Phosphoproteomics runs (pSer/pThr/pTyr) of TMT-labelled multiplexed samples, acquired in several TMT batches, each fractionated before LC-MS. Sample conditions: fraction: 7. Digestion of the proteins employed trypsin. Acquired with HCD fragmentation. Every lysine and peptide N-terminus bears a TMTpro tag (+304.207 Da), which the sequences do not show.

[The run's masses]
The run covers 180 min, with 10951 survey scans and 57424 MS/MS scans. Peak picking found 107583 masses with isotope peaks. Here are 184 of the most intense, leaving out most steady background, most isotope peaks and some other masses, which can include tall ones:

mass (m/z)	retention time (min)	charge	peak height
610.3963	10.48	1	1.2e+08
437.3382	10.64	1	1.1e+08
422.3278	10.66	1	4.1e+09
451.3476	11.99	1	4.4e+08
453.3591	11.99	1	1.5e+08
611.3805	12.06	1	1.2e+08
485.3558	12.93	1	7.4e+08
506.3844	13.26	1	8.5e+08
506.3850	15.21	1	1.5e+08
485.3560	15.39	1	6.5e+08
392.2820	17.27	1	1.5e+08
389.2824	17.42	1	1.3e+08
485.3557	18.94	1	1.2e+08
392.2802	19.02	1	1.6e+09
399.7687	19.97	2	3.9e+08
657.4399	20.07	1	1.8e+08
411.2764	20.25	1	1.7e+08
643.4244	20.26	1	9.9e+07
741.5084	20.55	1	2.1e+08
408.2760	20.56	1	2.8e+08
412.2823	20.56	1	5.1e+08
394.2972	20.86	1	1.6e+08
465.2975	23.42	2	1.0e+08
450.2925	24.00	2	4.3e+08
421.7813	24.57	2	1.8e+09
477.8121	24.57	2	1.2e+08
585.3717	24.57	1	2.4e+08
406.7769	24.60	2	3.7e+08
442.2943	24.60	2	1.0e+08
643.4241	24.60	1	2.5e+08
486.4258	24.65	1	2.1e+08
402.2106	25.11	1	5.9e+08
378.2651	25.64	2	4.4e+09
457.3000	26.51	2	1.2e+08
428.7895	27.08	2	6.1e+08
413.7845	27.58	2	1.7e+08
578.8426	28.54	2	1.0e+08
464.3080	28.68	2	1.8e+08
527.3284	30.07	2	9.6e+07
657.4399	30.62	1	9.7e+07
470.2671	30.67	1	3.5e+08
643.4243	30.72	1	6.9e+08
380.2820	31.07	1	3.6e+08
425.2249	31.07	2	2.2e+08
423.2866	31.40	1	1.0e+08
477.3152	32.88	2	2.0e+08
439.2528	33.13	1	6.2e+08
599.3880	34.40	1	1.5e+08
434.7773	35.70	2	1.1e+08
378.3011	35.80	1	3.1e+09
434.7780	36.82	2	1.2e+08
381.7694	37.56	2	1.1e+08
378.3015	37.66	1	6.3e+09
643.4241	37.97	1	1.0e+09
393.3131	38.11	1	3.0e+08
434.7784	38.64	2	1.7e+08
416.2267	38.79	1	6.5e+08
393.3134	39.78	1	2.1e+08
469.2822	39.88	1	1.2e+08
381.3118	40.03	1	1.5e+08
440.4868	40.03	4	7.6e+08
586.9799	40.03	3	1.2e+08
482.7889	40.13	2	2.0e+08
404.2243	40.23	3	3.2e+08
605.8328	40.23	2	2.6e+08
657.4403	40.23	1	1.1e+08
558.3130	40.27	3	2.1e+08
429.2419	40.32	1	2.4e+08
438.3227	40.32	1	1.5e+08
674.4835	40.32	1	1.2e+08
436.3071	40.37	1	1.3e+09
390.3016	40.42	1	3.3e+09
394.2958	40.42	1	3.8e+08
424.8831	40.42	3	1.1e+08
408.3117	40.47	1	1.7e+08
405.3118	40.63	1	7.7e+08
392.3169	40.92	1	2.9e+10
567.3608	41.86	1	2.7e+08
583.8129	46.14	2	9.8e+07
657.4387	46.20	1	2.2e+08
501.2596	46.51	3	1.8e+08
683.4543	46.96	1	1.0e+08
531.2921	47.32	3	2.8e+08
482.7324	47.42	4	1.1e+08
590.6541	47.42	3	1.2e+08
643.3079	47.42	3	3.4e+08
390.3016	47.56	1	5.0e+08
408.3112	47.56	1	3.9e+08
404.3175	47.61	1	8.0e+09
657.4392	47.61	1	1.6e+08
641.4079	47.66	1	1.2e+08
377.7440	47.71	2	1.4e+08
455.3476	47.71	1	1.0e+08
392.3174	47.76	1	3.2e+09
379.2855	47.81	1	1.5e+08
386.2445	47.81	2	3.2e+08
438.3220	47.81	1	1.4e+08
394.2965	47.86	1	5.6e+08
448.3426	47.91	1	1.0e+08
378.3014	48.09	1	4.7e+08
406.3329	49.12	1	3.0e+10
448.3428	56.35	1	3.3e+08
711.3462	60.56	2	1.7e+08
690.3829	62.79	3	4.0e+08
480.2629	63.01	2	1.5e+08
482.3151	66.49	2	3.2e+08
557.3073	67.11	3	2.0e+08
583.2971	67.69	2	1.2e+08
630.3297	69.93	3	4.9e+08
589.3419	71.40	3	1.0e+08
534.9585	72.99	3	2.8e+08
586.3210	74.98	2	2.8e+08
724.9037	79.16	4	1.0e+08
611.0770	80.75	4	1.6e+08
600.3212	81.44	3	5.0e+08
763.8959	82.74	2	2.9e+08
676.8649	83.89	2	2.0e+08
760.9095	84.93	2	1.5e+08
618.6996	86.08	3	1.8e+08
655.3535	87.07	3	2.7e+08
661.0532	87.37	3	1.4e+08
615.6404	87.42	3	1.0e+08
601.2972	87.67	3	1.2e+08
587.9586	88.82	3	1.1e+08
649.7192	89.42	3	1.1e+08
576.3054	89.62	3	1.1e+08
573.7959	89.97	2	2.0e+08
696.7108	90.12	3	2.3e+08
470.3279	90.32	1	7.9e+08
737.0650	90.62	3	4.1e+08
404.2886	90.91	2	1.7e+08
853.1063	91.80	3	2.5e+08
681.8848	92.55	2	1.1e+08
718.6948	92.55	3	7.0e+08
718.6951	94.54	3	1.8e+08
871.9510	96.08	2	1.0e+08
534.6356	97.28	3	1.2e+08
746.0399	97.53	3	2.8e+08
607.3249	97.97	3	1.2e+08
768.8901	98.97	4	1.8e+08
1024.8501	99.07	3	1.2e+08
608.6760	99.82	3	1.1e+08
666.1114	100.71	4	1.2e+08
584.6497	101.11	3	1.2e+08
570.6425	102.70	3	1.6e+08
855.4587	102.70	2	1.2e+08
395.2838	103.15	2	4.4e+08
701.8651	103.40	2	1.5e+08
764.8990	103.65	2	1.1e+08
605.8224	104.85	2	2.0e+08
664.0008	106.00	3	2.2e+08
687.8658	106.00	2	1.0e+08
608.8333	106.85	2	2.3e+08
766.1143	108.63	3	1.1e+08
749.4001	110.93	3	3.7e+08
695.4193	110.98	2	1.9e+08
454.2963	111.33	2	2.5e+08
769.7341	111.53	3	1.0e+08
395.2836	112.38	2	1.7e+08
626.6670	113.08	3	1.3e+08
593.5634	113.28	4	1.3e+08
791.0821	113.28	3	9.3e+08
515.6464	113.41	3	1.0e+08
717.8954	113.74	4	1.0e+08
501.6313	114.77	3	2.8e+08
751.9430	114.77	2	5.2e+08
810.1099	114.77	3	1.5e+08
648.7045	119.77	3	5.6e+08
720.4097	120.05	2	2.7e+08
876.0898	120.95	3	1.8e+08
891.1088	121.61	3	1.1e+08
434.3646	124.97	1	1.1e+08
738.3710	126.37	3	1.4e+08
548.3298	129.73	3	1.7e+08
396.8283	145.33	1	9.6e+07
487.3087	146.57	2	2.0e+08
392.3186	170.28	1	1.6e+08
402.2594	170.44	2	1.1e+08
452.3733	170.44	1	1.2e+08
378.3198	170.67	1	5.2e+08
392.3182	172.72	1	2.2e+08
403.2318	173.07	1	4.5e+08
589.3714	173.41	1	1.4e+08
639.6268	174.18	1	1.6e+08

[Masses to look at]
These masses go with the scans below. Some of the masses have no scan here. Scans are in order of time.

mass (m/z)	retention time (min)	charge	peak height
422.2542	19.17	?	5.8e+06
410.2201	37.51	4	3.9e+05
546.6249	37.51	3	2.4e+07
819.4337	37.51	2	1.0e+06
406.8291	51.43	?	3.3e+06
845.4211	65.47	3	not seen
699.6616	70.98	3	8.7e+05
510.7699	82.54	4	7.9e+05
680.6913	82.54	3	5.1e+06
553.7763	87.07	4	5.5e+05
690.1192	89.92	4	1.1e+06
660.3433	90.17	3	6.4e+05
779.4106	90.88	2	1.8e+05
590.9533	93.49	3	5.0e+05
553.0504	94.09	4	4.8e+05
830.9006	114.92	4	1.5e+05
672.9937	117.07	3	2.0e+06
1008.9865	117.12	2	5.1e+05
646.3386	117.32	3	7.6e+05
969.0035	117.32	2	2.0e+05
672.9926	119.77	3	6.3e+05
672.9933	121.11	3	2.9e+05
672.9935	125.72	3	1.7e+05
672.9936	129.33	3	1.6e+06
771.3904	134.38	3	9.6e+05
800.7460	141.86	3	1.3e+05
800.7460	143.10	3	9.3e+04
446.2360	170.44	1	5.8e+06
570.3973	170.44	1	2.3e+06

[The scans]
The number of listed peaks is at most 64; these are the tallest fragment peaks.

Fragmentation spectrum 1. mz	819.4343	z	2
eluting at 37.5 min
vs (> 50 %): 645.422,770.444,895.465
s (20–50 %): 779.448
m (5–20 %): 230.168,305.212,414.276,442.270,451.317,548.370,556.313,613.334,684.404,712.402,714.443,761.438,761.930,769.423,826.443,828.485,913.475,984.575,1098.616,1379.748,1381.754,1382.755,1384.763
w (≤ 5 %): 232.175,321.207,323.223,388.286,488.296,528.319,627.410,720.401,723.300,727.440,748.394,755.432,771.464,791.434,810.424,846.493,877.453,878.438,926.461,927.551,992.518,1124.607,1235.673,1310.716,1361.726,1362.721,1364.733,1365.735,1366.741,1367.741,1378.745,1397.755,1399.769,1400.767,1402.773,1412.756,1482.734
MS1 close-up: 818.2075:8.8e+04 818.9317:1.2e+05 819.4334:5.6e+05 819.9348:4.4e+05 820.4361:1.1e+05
Peak identities:
y1: 451.317
y2: 548.370
y3: 645.422
y6: 926.461
b1: 442.270
b2: 556.313
b3: 613.334
b4: 712.402
b5: 769.423
b6: 826.443
y3-H2O: 627.410
y4-H3PO4: 714.443
y5-H3PO4: 771.464
y6-H3PO4: 828.485
y7-H3PO4: 927.551
y8-H3PO4: 984.575
y9-H3PO4: 1098.616
b7-H3PO4: 895.465
b8-H3PO4: 992.518
a1: 414.276
a2: 528.319
a4: 684.404
p-H3PO4²⁺: 770.444
p-H2O²⁺: 810.424
intact tag: 305.212
Sequence: HNGVGGS[Phospho]PPK
Match confidence: 99%

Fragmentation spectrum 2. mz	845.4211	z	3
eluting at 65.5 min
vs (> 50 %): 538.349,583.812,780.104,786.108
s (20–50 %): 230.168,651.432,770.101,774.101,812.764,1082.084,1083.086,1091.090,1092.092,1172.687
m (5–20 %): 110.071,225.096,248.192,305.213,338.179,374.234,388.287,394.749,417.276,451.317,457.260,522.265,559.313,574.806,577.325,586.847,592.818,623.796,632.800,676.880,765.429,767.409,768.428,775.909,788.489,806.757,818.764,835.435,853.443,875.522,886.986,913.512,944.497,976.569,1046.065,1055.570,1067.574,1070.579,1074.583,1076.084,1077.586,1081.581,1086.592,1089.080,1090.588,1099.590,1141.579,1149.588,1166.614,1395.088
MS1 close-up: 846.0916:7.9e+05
Peak identities:
y1: 451.317
y2: 538.349
y3: 651.432
y4: 788.489
y4²⁺: 394.749
y5: 875.522
y6: 976.569
y8: 1172.687
y8²⁺: 586.847
b3-H3PO4: 559.313
b6-H3PO4: 913.512
b6-H3PO4²⁺: 457.260
b9-H3PO4²⁺: 632.800
p-H3PO4³⁺: 812.764
int(SHI): 338.179
int(PVTSH): 522.265
Imm-H: 110.071
intact tag: 305.213
Sequence: S[Phospho]ANPTRPSS[Phospho]PVTSHISK
Match confidence: 80%
Also possible: S[Phospho]ANPTRPS[Phospho]SPVTSHISK [15%]
The site of the modification is ambiguous.

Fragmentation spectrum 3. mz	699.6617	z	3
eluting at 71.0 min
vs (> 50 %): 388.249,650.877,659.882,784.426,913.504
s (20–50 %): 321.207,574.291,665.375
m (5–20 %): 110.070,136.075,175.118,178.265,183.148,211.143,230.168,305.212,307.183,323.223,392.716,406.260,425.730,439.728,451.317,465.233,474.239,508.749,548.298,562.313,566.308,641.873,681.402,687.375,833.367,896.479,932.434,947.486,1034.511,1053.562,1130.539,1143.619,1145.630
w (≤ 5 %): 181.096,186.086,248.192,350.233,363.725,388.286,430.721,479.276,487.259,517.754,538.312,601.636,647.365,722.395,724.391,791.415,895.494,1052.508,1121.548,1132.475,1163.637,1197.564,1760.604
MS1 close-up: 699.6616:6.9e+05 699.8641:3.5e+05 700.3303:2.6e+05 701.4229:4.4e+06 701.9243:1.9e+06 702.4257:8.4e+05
Peak identities:
y1: 175.118
y5: 487.259
y6: 574.291
y7: 687.375
y8: 784.426
y8²⁺: 392.716
y9: 947.486
y10: 1034.511
y11: 1121.548
b2: 479.276
b3: 566.308
b4: 665.375
b5: 722.395
b3-H2O: 548.298
b4-H2O: 647.365
b6-H3PO4: 791.415
b9-H3PO4: 1052.508
b9-H2O: 1132.475
a3: 538.312
Imm-Y: 136.075
intact tag: 305.212
Sequence: SSSVGS[Phospho]SSSYPISSAGPR
Match confidence: 80%
Also possible: SSSVGSS[Phospho]SSYPISSAGPR [20%]
The site of the modification is ambiguous.

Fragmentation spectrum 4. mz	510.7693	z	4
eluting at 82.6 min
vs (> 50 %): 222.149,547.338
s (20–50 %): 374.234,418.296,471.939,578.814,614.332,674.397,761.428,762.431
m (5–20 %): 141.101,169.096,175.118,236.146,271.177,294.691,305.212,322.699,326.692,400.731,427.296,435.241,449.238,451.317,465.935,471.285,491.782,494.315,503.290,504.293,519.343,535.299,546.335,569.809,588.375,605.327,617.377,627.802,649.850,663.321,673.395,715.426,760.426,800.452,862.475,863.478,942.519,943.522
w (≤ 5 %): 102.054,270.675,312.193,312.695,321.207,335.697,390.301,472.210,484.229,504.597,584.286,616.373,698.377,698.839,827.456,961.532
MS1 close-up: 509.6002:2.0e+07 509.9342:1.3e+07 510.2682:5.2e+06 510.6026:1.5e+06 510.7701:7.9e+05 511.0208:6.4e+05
Peak identities:
y1: 451.317
y2: 588.375
y2²⁺: 294.691
y4: 800.452
y4²⁺: 400.731
y5²⁺: 484.229
y7²⁺: 584.286
y8²⁺: 627.802
y9²⁺: 663.321
y10²⁺: 698.839
b1: 418.296
b2: 547.338
b4: 715.426
y5-H3PO4²⁺: 435.241
y6-H3PO4²⁺: 491.782
y7-H3PO4²⁺: 535.299
y8-H3PO4²⁺: 578.814
y9-H3PO4²⁺: 614.332
y10-H3PO4²⁺: 649.850
y11-H3PO4²⁺: 698.377
b7-H2O: 942.519
a1: 390.301
a2: 519.343
int(PA-CO): 141.101
int(PA): 169.096
Imm-E: 102.054
intact tag: 305.212
Sequence: LEPAASSLS[Phospho]PDHK
Match confidence: 99%

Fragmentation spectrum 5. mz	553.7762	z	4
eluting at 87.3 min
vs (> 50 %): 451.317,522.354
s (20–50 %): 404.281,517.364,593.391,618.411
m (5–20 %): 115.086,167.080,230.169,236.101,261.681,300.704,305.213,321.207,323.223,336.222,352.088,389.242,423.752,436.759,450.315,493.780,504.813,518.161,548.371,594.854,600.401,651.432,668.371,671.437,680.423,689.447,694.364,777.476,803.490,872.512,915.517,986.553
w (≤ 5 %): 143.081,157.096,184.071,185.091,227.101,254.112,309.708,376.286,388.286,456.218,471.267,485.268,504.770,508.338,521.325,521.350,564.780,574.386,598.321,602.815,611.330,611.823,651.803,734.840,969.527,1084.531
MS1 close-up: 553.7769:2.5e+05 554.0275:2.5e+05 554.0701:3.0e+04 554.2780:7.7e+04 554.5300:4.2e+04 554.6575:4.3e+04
Peak identities:
y1: 451.317
y2: 522.354
y2²⁺: 261.681
y3: 593.391
y4: 680.423
y5: 777.476
y5²⁺: 389.242
y8²⁺: 564.780
b1: 404.281
b2: 517.364
b3: 618.411
b4: 689.447
b5: 803.490
b7: 1084.531
y6-H3PO4²⁺: 423.752
b3-H2O: 600.401
b4-H2O: 671.437
b6-H3PO4: 872.512
b7-H3PO4: 986.553
a1: 376.286
int(AA-CO): 115.086
int(AA): 143.081
int(PS-CO): 157.096
int(PS-H2O): 167.080
int(PS): 185.091
int(PSS[Phospho]): 352.088
intact tag: 305.213
Sequence: VLTANS[Phospho]NPSS[Phospho]PSAAK
Match confidence: 95%

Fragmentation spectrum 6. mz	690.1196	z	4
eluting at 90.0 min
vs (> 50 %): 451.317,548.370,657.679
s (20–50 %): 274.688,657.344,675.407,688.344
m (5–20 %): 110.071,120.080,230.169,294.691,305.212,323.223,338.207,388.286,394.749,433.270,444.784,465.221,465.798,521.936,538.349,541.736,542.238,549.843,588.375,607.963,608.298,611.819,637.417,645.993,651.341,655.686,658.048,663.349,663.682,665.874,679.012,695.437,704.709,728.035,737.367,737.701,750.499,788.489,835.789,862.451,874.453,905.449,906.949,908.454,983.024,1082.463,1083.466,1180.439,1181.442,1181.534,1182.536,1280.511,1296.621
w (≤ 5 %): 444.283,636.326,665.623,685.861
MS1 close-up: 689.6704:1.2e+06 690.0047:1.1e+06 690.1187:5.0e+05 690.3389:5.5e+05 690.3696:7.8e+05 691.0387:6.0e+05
Peak identities:
y1: 451.317
y2: 548.370
y2²⁺: 274.688
y3: 695.437
b5²⁺: 465.221
b8³⁺: 521.936
b10³⁺: 607.963
b12³⁺: 688.344
b13³⁺: 737.367
b10-H3PO4²⁺: 862.451
b12-H3PO4²⁺: 983.024
p-H3PO4⁴⁺: 665.623
p-NH3⁴⁺: 685.861
Imm-F: 120.080
intact tag: 305.212
b10³⁺ M+1: 608.298
p-H3PO4⁴⁺ M+1: 665.874
b13³⁺ M+1: 737.701
Sequence: S[Phospho]RSVDKSDEELQFPK
Match confidence: 25%
Also possible: SRS[Phospho]VDKSDEELQFPK [25%]; SRSVDKS[Phospho]DEELQFPK [10%]
The site of the modification is ambiguous.

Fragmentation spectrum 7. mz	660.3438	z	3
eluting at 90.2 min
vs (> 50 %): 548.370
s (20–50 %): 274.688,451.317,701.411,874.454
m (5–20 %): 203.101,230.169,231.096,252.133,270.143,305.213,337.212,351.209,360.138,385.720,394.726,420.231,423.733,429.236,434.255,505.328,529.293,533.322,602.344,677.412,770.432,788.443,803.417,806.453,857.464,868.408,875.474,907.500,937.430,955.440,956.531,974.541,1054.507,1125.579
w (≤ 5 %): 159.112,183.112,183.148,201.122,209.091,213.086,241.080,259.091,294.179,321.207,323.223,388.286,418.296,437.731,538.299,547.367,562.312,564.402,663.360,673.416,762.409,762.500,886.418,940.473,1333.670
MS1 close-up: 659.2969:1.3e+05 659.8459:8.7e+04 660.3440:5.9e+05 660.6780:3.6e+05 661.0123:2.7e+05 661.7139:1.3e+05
Peak identities:
y1: 451.317
y2: 548.370
y2²⁺: 274.688
y3: 677.412
y4: 806.453
y5: 907.500
b1: 434.255
b2: 533.322
b5: 886.418
y4-H2O²⁺: 394.726
y7-H2O²⁺: 538.299
b3-H3PO4: 602.344
b4-H3PO4: 701.411
b5-H3PO4: 788.443
b5-H2O: 868.408
b6-H3PO4: 875.474
b6-H2O: 955.440
b7-H3PO4: 974.541
b7-H2O: 1054.507
b10-H3PO4: 1333.670
a2: 505.328
int(VT-H2O): 183.112
int(VT): 201.122
int(TE-CO): 203.101
int(TE-H2O): 213.086
int(TE): 231.096
int(EE-H2O): 241.080
int(EE): 259.091
int(TEE): 360.138
intact tag: 305.213
Sequence: EVS[Phospho]VSSVTEEPK
Match confidence: 99%

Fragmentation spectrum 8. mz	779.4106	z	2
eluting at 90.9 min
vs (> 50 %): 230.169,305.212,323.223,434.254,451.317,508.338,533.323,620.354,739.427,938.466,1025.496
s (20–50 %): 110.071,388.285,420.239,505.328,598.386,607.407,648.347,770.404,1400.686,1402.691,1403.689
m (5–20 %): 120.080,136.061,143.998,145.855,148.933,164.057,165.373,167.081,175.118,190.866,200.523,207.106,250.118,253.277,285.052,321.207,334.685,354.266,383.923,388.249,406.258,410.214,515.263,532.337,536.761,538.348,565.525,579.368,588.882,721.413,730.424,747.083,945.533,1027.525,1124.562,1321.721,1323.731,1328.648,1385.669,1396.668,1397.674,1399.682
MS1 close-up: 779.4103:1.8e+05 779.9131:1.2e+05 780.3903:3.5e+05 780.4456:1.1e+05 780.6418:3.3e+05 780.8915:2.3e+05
Peak identities:
y1: 451.317
y2: 598.386
y4: 938.466
y5: 1025.496
y6: 1124.562
b1: 434.254
b2: 533.323
b3: 620.354
a1: 406.258
a2: 505.328
p-H3PO4²⁺: 730.424
p-H2O²⁺: 770.404
Imm-F: 120.080
intact tag: 305.212
Sequence: EVSPY[Phospho]FK
Match confidence: 98%

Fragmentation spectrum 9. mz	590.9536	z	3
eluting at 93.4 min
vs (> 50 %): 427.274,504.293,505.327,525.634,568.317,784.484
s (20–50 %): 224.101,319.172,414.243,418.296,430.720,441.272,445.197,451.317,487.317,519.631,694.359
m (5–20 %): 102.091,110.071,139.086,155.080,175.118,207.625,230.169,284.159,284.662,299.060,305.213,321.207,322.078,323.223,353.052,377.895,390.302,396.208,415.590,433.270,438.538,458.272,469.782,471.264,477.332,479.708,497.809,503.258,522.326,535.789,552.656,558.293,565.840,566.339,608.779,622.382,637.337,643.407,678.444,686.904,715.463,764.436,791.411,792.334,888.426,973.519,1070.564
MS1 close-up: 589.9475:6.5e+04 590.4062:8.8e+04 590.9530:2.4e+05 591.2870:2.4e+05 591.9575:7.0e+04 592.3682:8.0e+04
Peak identities:
y1: 175.118
y4: 414.243
y4²⁺: 207.625
y5: 471.264
y6: 568.317
y6²⁺: 284.662
y8: 792.334
y9²⁺: 445.197
b1: 418.296
b2: 505.327
b4: 715.463
y7-H3PO4: 637.337
y7-H3PO4²⁺: 319.172
y8-H3PO4: 694.359
y9-H3PO4: 791.411
y9-H3PO4²⁺: 396.208
y10-H3PO4²⁺: 479.708
b2-H2O: 487.317
b5-H3PO4: 784.484
a1: 390.302
a2: 477.332
p-H3PO4³⁺: 558.293
int(PG): 155.080
int(S[Phospho]PG): 322.078
intact tag: 305.213
Sequence: LSPLS[Phospho]PGS[Phospho]PGPAAR
Match confidence: 99%

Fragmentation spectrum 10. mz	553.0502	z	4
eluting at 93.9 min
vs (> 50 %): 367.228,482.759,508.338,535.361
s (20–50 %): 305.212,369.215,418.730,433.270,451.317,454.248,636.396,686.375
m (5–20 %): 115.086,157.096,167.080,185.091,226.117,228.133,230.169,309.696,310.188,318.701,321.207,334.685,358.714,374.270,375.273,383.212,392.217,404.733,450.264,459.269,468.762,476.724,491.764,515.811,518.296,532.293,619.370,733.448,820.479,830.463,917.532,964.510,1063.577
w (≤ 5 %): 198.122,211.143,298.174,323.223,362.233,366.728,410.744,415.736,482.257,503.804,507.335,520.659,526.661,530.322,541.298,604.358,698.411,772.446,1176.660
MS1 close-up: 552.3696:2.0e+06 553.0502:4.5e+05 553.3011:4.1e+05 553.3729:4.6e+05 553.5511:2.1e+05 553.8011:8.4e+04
Peak identities:
y1: 451.317
y2: 508.338
y3: 636.396
y3²⁺: 318.701
y4: 733.448
y4²⁺: 367.228
y5: 820.479
y5²⁺: 410.744
y6: 917.532
y6²⁺: 459.269
y7²⁺: 515.811
b1: 362.233
b2: 433.270
b3: 530.322
y3-NH3: 619.370
y3-NH3²⁺: 310.188
y4-NH3²⁺: 358.714
y6-H2O²⁺: 450.264
b5-H3PO4: 686.375
int(GV): 157.096
int(PS-H2O): 167.080
int(PS): 185.091
int(PQ-CO): 198.122
int(LP): 211.143
int(PQ): 226.117
int(AGV): 228.133
int(LPS): 298.174
intact tag: 305.212
Sequence: GAPSS[Phospho]PAAGVLPSPQGK
Match confidence: 65%
Also possible: GAPS[Phospho]SPAAGVLPSPQGK [35%]
The site of the modification is ambiguous.

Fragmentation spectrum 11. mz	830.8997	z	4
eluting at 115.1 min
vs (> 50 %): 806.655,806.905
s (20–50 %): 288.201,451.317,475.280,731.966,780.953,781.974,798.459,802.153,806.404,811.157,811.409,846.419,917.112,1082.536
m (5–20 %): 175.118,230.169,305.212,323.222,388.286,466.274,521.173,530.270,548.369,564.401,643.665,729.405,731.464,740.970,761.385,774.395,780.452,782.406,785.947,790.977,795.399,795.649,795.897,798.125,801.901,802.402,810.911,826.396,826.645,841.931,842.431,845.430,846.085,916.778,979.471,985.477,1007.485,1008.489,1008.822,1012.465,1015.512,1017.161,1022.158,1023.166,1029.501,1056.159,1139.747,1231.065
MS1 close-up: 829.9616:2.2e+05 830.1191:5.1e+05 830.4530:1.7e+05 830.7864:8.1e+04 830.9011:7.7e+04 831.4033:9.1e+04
Peak identities:
y1: 175.118
y2: 288.201
y8: 1015.512
y13²⁺: 841.931
y16²⁺: 985.477
y18²⁺: 1082.536
y21³⁺: 846.085
y23³⁺: 916.778
b2-H3PO4: 475.280
b5-H3PO4: 774.395
b7-H3PO4²⁺: 530.270
p-H3PO4⁴⁺: 806.404
p-H2O⁴⁺: 826.396
p-NH3⁴⁺: 826.645
intact tag: 305.212
p-H3PO4⁴⁺ M+1: 806.655
p-H3PO4⁴⁺ M+2: 806.905
y13²⁺ M+1: 842.431
y23³⁺ M+1: 917.112
Sequence: TS[Phospho]PDSERPPASEPVWERPWSVEEIR
Match confidence: 70%
Also possible: T[Phospho]SPDSERPPASEPVWERPWSVEEIR [10%]
The site of the modification is ambiguous.

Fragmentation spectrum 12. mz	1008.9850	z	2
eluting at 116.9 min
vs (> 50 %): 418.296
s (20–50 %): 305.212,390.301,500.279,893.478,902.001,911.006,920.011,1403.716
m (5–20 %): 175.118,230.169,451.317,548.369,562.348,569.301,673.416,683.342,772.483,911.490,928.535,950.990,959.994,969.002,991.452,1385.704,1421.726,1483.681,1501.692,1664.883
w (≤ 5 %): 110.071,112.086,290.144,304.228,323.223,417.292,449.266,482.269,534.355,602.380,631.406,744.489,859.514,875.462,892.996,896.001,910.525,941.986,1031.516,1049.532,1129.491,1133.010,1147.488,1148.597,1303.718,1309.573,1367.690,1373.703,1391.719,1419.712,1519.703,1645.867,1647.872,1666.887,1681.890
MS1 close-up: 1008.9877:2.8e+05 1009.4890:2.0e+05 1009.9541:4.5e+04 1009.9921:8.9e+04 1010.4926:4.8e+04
Peak identities:
y1: 175.118
y2: 290.144
y4: 500.279
y8: 991.452
b1: 418.296
b3: 602.380
b4: 673.416
b5: 772.483
b6: 859.514
y4-H2O: 482.269
y5-H3PO4: 569.301
y6-H3PO4: 683.342
y8-H3PO4: 893.478
y14-H3PO4: 1501.692
b7-H3PO4: 928.535
b11-H3PO4: 1419.712
a1: 390.301
a5: 744.489
p-H3PO4²⁺: 959.994
Imm-R-NH3: 112.086
intact tag: 305.212
Sequence: IPSAVSS[Phospho]PLNS[Phospho]PLDR
Match confidence: 98%

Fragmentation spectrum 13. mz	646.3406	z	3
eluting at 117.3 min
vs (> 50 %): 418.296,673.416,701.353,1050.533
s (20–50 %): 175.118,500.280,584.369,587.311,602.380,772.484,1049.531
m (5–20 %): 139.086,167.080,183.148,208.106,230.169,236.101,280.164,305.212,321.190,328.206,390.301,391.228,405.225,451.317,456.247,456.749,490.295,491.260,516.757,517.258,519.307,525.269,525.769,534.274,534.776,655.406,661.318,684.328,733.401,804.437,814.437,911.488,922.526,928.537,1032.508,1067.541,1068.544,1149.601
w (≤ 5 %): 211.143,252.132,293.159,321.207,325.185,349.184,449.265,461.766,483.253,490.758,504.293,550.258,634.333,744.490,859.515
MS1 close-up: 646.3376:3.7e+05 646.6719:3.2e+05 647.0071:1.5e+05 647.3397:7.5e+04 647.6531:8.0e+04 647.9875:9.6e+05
Relative to scan 12, the neutral mass is about 79.96 Da lighter. Recurring here: that scan's b1, b3, b4, b5, b6, y1 and y4. Moved by the same mass: scan 12's y8 to 911.488.
Peak identities:
y1: 175.118
y4: 500.280
y5: 587.311
y6: 701.353
y7: 814.437
y8: 911.488
y8²⁺: 456.247
b1: 418.296
b3: 602.380
b4: 673.416
b5: 772.484
b6: 859.515
y4-NH3: 483.253
y6-NH3: 684.328
y9-H3PO4²⁺: 490.758
y10-H3PO4: 1067.541
y10-H3PO4²⁺: 534.274
b3-H2O: 584.369
b4-H2O: 655.406
b7-H3PO4: 928.537
a1: 390.301
a5: 744.490
int(PL-CO): 183.148
int(PL): 211.143
int(PLN): 325.185
intact tag: 305.212
y8²⁺ M+1: 456.749
y10-H3PO4 M+1: 1068.544
Sequence: IPSAVSS[Phospho]PLNSPLDR
Match confidence: 99%

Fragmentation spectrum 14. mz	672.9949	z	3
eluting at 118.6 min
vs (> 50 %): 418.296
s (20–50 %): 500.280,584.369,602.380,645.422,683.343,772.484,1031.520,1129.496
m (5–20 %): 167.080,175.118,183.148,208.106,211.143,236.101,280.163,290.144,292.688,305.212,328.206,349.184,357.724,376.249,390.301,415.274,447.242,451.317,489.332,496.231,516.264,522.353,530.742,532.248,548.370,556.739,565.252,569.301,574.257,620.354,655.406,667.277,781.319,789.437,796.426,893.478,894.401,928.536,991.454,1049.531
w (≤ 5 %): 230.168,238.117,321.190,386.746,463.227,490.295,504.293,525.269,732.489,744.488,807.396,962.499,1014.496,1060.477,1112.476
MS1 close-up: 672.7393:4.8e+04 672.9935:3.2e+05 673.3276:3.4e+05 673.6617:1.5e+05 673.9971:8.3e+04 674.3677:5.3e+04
Same neutral mass as scan 12, in a different charge state, but 2 min later. Shared peaks include scan 12's b1, b3, b5, y1, y2, y4 and y8.
Peak identities:
y1: 175.118
y2: 290.144
y4: 500.280
y5: 667.277
y6: 781.319
y7: 894.401
y8: 991.454
y8²⁺: 496.231
b1: 418.296
b3: 602.380
b5: 772.484
y5-H3PO4: 569.301
y6-H3PO4: 683.343
y7-H3PO4: 796.426
y8-H3PO4: 893.478
y8-H3PO4²⁺: 447.242
y9-H3PO4: 1060.477
y9-H3PO4²⁺: 530.742
y10-H3PO4²⁺: 574.257
b3-H2O: 584.369
b4-H2O: 655.406
b7-H3PO4: 928.536
a1: 390.301
a5: 744.488
int(PL-CO): 183.148
int(PL): 211.143
intact tag: 305.212
Sequence: IPSAVSS[Phospho]PLNS[Phospho]PLDR
Match confidence: 98%

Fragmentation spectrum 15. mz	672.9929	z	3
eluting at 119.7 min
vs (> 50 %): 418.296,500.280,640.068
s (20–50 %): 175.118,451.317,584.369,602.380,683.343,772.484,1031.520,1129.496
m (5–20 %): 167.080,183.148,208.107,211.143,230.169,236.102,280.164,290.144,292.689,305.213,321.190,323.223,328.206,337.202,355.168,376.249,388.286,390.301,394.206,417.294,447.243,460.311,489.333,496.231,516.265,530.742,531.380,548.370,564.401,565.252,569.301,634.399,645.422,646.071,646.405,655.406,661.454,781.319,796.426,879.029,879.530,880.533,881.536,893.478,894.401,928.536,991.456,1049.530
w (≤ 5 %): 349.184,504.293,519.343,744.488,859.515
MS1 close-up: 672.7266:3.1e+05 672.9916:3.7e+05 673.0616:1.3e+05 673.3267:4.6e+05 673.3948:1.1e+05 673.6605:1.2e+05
Same neutral mass as scan 12, at another charge, but 3 min later. The peaks in common include scan 12's b1, b3, b5, b6, y1, y2, y4 and y8.
Peak identities:
y1: 175.118
y2: 290.144
y4: 500.280
y6: 781.319
y7: 894.401
y8: 991.456
y8²⁺: 496.231
b1: 418.296
b3: 602.380
b5: 772.484
b6: 859.515
y5-H3PO4: 569.301
y6-H3PO4: 683.343
y7-H3PO4: 796.426
y8-H3PO4: 893.478
y8-H3PO4²⁺: 447.243
y9-H3PO4²⁺: 530.742
b3-H2O: 584.369
b4-H2O: 655.406
b7-H3PO4: 928.536
a1: 390.301
a5: 744.488
int(PL-CO): 183.148
int(PL): 211.143
intact tag: 305.213
Sequence: IPSAVSS[Phospho]PLNS[Phospho]PLDR
Match confidence: 99%

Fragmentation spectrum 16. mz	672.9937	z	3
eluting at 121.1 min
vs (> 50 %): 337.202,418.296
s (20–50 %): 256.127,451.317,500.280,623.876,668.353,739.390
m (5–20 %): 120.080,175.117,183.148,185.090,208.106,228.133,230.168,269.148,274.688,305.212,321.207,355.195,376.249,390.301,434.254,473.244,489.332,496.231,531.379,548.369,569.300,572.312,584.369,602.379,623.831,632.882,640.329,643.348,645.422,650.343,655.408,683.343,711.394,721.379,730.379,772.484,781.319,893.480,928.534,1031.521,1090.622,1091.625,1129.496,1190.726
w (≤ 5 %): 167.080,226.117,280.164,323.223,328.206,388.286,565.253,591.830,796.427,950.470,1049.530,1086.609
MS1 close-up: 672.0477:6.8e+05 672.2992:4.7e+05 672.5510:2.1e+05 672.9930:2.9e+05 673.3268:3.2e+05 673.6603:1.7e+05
Same precursor as scan 15. Shared peaks include scan 15's b1, b3, b5, y1, y4, y6 and y8²⁺.
Peak identities:
y1: 175.117
y4: 500.280
y6: 781.319
y8²⁺: 496.231
b1: 418.296
b3: 602.379
b5: 772.484
y5-H3PO4: 569.300
y6-H3PO4: 683.343
y7-H3PO4: 796.427
y8-H3PO4: 893.480
b3-H2O: 584.369
b4-H2O: 655.408
b7-H3PO4: 928.534
a1: 390.301
p-H3PO4³⁺: 640.329
int(PSA): 256.127
int(PSAV): 355.195
intact tag: 305.212
Sequence: IPSAVSS[Phospho]PLNS[Phospho]PLDR
Match confidence: 80%
Also possible: IPSAVS[Phospho]SPLNS[Phospho]PLDR [20%]
The site of the modification is ambiguous.

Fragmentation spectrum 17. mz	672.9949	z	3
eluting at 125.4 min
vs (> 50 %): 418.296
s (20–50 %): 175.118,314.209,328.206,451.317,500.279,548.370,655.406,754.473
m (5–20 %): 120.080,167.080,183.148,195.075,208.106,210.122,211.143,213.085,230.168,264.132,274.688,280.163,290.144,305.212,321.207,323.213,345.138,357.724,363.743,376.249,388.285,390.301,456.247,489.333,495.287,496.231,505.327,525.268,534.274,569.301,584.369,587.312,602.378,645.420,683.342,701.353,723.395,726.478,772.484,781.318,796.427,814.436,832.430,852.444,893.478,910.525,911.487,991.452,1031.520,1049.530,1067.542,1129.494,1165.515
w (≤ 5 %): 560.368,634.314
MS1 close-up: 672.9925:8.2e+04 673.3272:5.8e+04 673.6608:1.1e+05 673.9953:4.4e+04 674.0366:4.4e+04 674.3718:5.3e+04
The same precursor as scan 14, but 7 min later. A modification may sit on another residue here, which would move the fragments between the two sites. The peaks in common include that scan's b1, y1, y2 and y4.
Peak identities:
y1: 175.118
y2: 290.144
y4: 500.279
y5: 587.312
y6: 701.353
y7: 814.436
y8: 911.487
y8²⁺: 456.247
y10: 1165.515
b1: 418.296
b5: 852.444
y5-H2O: 569.301
y6-H2O: 683.342
y7-H2O: 796.427
y8-H2O: 893.478
y10-H3PO4: 1067.542
y10-H3PO4²⁺: 534.274
b3-H3PO4: 584.369
b4-H3PO4: 655.406
b5-H3PO4: 754.473
a1: 390.301
int(PL-CO): 183.148
int(PL): 211.143
intact tag: 305.212
Sequence: IPS[Phospho]AVSS[Phospho]PLNSPLDR
Match confidence: 60%
Also possible: IPS[Phospho]AVSSPLNS[Phospho]PLDR [30%]
The site of the modification is ambiguous.

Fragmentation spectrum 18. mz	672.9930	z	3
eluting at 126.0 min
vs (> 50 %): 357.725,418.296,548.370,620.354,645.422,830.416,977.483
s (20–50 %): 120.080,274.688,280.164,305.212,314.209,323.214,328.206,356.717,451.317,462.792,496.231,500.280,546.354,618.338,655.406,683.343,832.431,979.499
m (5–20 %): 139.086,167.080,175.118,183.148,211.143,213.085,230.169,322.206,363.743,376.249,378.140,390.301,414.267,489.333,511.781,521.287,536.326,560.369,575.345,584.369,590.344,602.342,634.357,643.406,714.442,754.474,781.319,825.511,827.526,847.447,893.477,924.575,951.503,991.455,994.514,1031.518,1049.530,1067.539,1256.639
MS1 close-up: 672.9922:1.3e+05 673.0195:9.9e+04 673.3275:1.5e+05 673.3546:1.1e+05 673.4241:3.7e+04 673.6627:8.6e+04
Peak identities: none made
Sequence: unassigned

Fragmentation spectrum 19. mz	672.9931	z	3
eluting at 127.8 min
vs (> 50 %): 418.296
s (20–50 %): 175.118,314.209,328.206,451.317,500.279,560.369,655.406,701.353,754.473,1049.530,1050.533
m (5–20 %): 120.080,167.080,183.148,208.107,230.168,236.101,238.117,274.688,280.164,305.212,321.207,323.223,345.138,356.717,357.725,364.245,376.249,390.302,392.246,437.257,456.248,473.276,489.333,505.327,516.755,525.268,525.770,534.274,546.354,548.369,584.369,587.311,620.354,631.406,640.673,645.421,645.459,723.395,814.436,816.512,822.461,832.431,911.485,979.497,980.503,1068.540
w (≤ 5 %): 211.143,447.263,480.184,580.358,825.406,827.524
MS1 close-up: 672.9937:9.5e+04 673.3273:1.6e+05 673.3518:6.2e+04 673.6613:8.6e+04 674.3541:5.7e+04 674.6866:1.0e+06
Same precursor as scan 15, but 8 min later. A modification may sit on another residue here, which would move the fragments between the two sites. Shared peaks include scan 15's b1, y1 and y4.
Peak identities:
y1: 175.118
y4: 500.279
y5: 587.311
y6: 701.353
y7: 814.436
y8: 911.485
y8²⁺: 456.248
b1: 418.296
y9-H3PO4: 980.503
y10-H3PO4²⁺: 534.274
b3-H3PO4: 584.369
b4-H3PO4: 655.406
b5-H3PO4: 754.473
a1: 390.302
intact tag: 305.212
Sequence: IPS[Phospho]AVSS[Phospho]PLNSPLDR
Match confidence: 90%

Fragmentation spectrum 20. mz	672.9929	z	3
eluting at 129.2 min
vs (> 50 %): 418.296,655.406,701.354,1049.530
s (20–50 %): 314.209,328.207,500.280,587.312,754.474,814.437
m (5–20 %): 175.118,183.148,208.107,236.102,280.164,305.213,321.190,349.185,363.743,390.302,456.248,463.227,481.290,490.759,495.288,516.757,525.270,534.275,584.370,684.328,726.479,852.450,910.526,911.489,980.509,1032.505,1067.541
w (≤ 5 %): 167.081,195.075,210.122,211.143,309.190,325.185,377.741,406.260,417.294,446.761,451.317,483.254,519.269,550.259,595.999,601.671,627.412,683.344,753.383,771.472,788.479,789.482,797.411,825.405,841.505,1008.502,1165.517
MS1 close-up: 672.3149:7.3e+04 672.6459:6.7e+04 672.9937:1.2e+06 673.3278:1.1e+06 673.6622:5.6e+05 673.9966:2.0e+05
Same precursor as scan 15, but 9 min later. A modification may sit on another residue here, which would move the fragments between the two sites. The peaks in common include that scan's b1, y1 and y4.
Peak identities:
y1: 175.118
y4: 500.280
y5: 587.312
y6: 701.354
y7: 814.437
y8: 911.489
y8²⁺: 456.248
y10: 1165.517
b1: 418.296
b4: 753.383
b5: 852.450
y4-NH3: 483.254
y6-H2O: 683.344
y6-NH3: 684.328
y7-NH3: 797.411
y9-H3PO4: 980.509
y9-H3PO4²⁺: 490.759
y10-H3PO4: 1067.541
y10-H3PO4²⁺: 534.275
b3-H3PO4: 584.370
b4-H3PO4: 655.406
b5-H3PO4: 754.474
b6-H3PO4: 841.505
b7-H3PO4: 1008.502
a1: 390.302
int(PL-CO): 183.148
int(PL): 211.143
int(PLN): 325.185
intact tag: 305.213
Sequence: IPS[Phospho]AVSS[Phospho]PLNSPLDR
Match confidence: 98%

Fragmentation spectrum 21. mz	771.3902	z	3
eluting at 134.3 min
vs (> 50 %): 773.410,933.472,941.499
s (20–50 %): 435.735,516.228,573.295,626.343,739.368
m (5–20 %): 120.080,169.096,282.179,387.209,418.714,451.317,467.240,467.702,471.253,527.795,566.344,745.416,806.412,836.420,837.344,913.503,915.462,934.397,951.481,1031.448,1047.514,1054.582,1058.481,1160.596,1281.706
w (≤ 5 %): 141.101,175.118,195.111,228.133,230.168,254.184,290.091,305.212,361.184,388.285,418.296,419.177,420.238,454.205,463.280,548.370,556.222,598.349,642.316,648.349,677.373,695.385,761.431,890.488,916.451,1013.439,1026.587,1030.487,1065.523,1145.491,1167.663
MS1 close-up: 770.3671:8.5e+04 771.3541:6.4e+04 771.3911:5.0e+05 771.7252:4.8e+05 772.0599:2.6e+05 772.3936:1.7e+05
Peak identities:
y1: 175.118
y5: 573.295
y7: 837.344
y7²⁺: 419.177
y8: 934.397
y8²⁺: 467.702
y9: 1031.448
y9²⁺: 516.228
y10: 1145.491
b2: 463.280
b3: 626.343
b4: 773.410
b6: 941.499
b7: 1054.582
b8: 1167.663
b9: 1281.706
y6-H3PO4: 642.316
y7-H3PO4: 739.368
y8-H3PO4: 836.420
y8-H3PO4²⁺: 418.714
y9-H3PO4: 933.472
y9-H2O: 1013.439
y9-H3PO4²⁺: 467.240
y10-H3PO4: 1047.514
y11-H3PO4: 1160.596
a3: 598.349
a4: 745.416
a6: 913.503
a7: 1026.587
int(PA-CO): 141.101
int(PA): 169.096
int(PP): 195.111
int(LN): 228.133
int(PAI): 282.179
Imm-F: 120.080
intact tag: 305.212
Sequence: GTYFPAILNPPPS[Phospho]PATER
Match confidence: 98%

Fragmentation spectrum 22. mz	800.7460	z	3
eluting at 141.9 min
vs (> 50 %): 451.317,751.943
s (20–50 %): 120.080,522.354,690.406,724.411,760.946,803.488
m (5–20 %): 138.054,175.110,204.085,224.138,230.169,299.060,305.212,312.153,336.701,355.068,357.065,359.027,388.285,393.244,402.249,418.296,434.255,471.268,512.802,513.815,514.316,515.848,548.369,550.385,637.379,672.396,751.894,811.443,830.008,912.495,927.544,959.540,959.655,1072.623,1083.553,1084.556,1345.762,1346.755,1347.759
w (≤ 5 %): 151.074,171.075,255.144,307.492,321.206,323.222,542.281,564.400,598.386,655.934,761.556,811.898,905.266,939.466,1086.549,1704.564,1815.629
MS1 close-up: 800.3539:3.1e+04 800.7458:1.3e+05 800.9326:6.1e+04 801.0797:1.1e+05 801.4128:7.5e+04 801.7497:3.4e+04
Peak identities:
y1: 451.317
y2: 522.354
y3: 637.379
y4: 724.411
y5: 811.443
y6: 912.495
y9: 1083.553
y9²⁺: 542.281
b1: 418.296
b4: 690.406
b5: 803.488
b4-H2O: 672.396
b7-H3PO4: 959.540
b8-H3PO4: 1072.623
Imm-F: 120.080
intact tag: 305.212
y9 M+1: 1084.556
Sequence: LGNTISS[Phospho]LFGGGTSSDAK
Match confidence: 55%
Also possible: LGNTIS[Phospho]SLFGGGTSSDAK [45%]
The site of the modification is ambiguous.

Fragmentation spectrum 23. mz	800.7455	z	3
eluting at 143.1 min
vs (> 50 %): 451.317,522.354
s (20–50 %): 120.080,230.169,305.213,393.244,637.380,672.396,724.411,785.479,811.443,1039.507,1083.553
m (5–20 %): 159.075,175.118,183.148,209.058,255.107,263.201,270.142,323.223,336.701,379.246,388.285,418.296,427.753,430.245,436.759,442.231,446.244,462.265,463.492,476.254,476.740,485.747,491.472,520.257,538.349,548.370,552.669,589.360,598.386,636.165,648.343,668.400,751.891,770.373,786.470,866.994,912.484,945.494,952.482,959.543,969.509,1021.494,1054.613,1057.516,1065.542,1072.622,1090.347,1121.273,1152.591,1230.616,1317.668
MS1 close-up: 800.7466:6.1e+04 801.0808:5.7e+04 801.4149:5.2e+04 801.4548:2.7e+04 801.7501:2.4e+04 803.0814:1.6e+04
Peak identities:
y1: 451.317
y2: 522.354
y3: 637.380
y4: 724.411
y5: 811.443
y6: 912.484
y7: 969.509
y9: 1083.553
y10: 1230.616
b1: 418.296
b3: 589.360
b4: 770.373
b7: 1057.516
b9: 1317.668
y7-H2O²⁺: 476.254
y9-H2O: 1065.542
b4-H3PO4: 672.396
b5-H3PO4: 785.479
b6-H2O: 952.482
b7-H3PO4: 959.543
b7-H2O: 1039.507
b8-H3PO4: 1072.622
b8-H2O: 1152.591
int(GT): 159.075
Imm-F: 120.080
intact tag: 305.213
Sequence: LGNT[Phospho]ISSLFGGGTSSDAK
Match confidence: 99%

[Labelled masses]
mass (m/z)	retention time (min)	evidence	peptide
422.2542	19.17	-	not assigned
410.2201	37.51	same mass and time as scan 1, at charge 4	HNGVGGS[Phospho]PPK
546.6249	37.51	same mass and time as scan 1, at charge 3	HNGVGGS[Phospho]PPK
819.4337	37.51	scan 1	HNGVGGS[Phospho]PPK
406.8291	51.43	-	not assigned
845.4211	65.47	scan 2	S[Phospho]ANPTRPSS[Phospho]PVTSHISK (site uncertain)
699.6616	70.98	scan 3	SSSVGS[Phospho]SSSYPISSAGPR (site uncertain)
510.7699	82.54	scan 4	LEPAASSLS[Phospho]PDHK
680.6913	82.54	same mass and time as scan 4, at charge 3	LEPAASSLS[Phospho]PDHK
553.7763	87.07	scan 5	VLTANS[Phospho]NPSS[Phospho]PSAAK
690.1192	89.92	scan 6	S[Phospho]RSVDKSDEELQFPK (only a guess)
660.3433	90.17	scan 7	EVS[Phospho]VSSVTEEPK
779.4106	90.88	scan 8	EVSPY[Phospho]FK
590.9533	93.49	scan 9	LSPLS[Phospho]PGS[Phospho]PGPAAR
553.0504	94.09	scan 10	GAPSS[Phospho]PAAGVLPSPQGK (site uncertain)
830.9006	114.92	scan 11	TS[Phospho]PDSERPPASEPVWERPWSVEEIR (site uncertain)
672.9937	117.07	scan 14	IPSAVSS[Phospho]PLNS[Phospho]PLDR
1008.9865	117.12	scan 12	IPSAVSS[Phospho]PLNS[Phospho]PLDR
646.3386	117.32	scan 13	IPSAVSS[Phospho]PLNSPLDR
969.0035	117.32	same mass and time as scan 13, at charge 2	IPSAVSS[Phospho]PLNSPLDR
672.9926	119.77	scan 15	IPSAVSS[Phospho]PLNS[Phospho]PLDR
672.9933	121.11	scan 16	IPSAVSS[Phospho]PLNS[Phospho]PLDR (site uncertain)
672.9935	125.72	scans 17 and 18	IPS[Phospho]AVSS[Phospho]PLNSPLDR (site uncertain)
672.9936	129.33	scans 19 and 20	IPS[Phospho]AVSS[Phospho]PLNSPLDR
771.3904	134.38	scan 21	GTYFPAILNPPPS[Phospho]PATER
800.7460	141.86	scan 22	LGNTISS[Phospho]LFGGGTSSDAK (site uncertain)
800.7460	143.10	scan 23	LGNT[Phospho]ISSLFGGGTSSDAK
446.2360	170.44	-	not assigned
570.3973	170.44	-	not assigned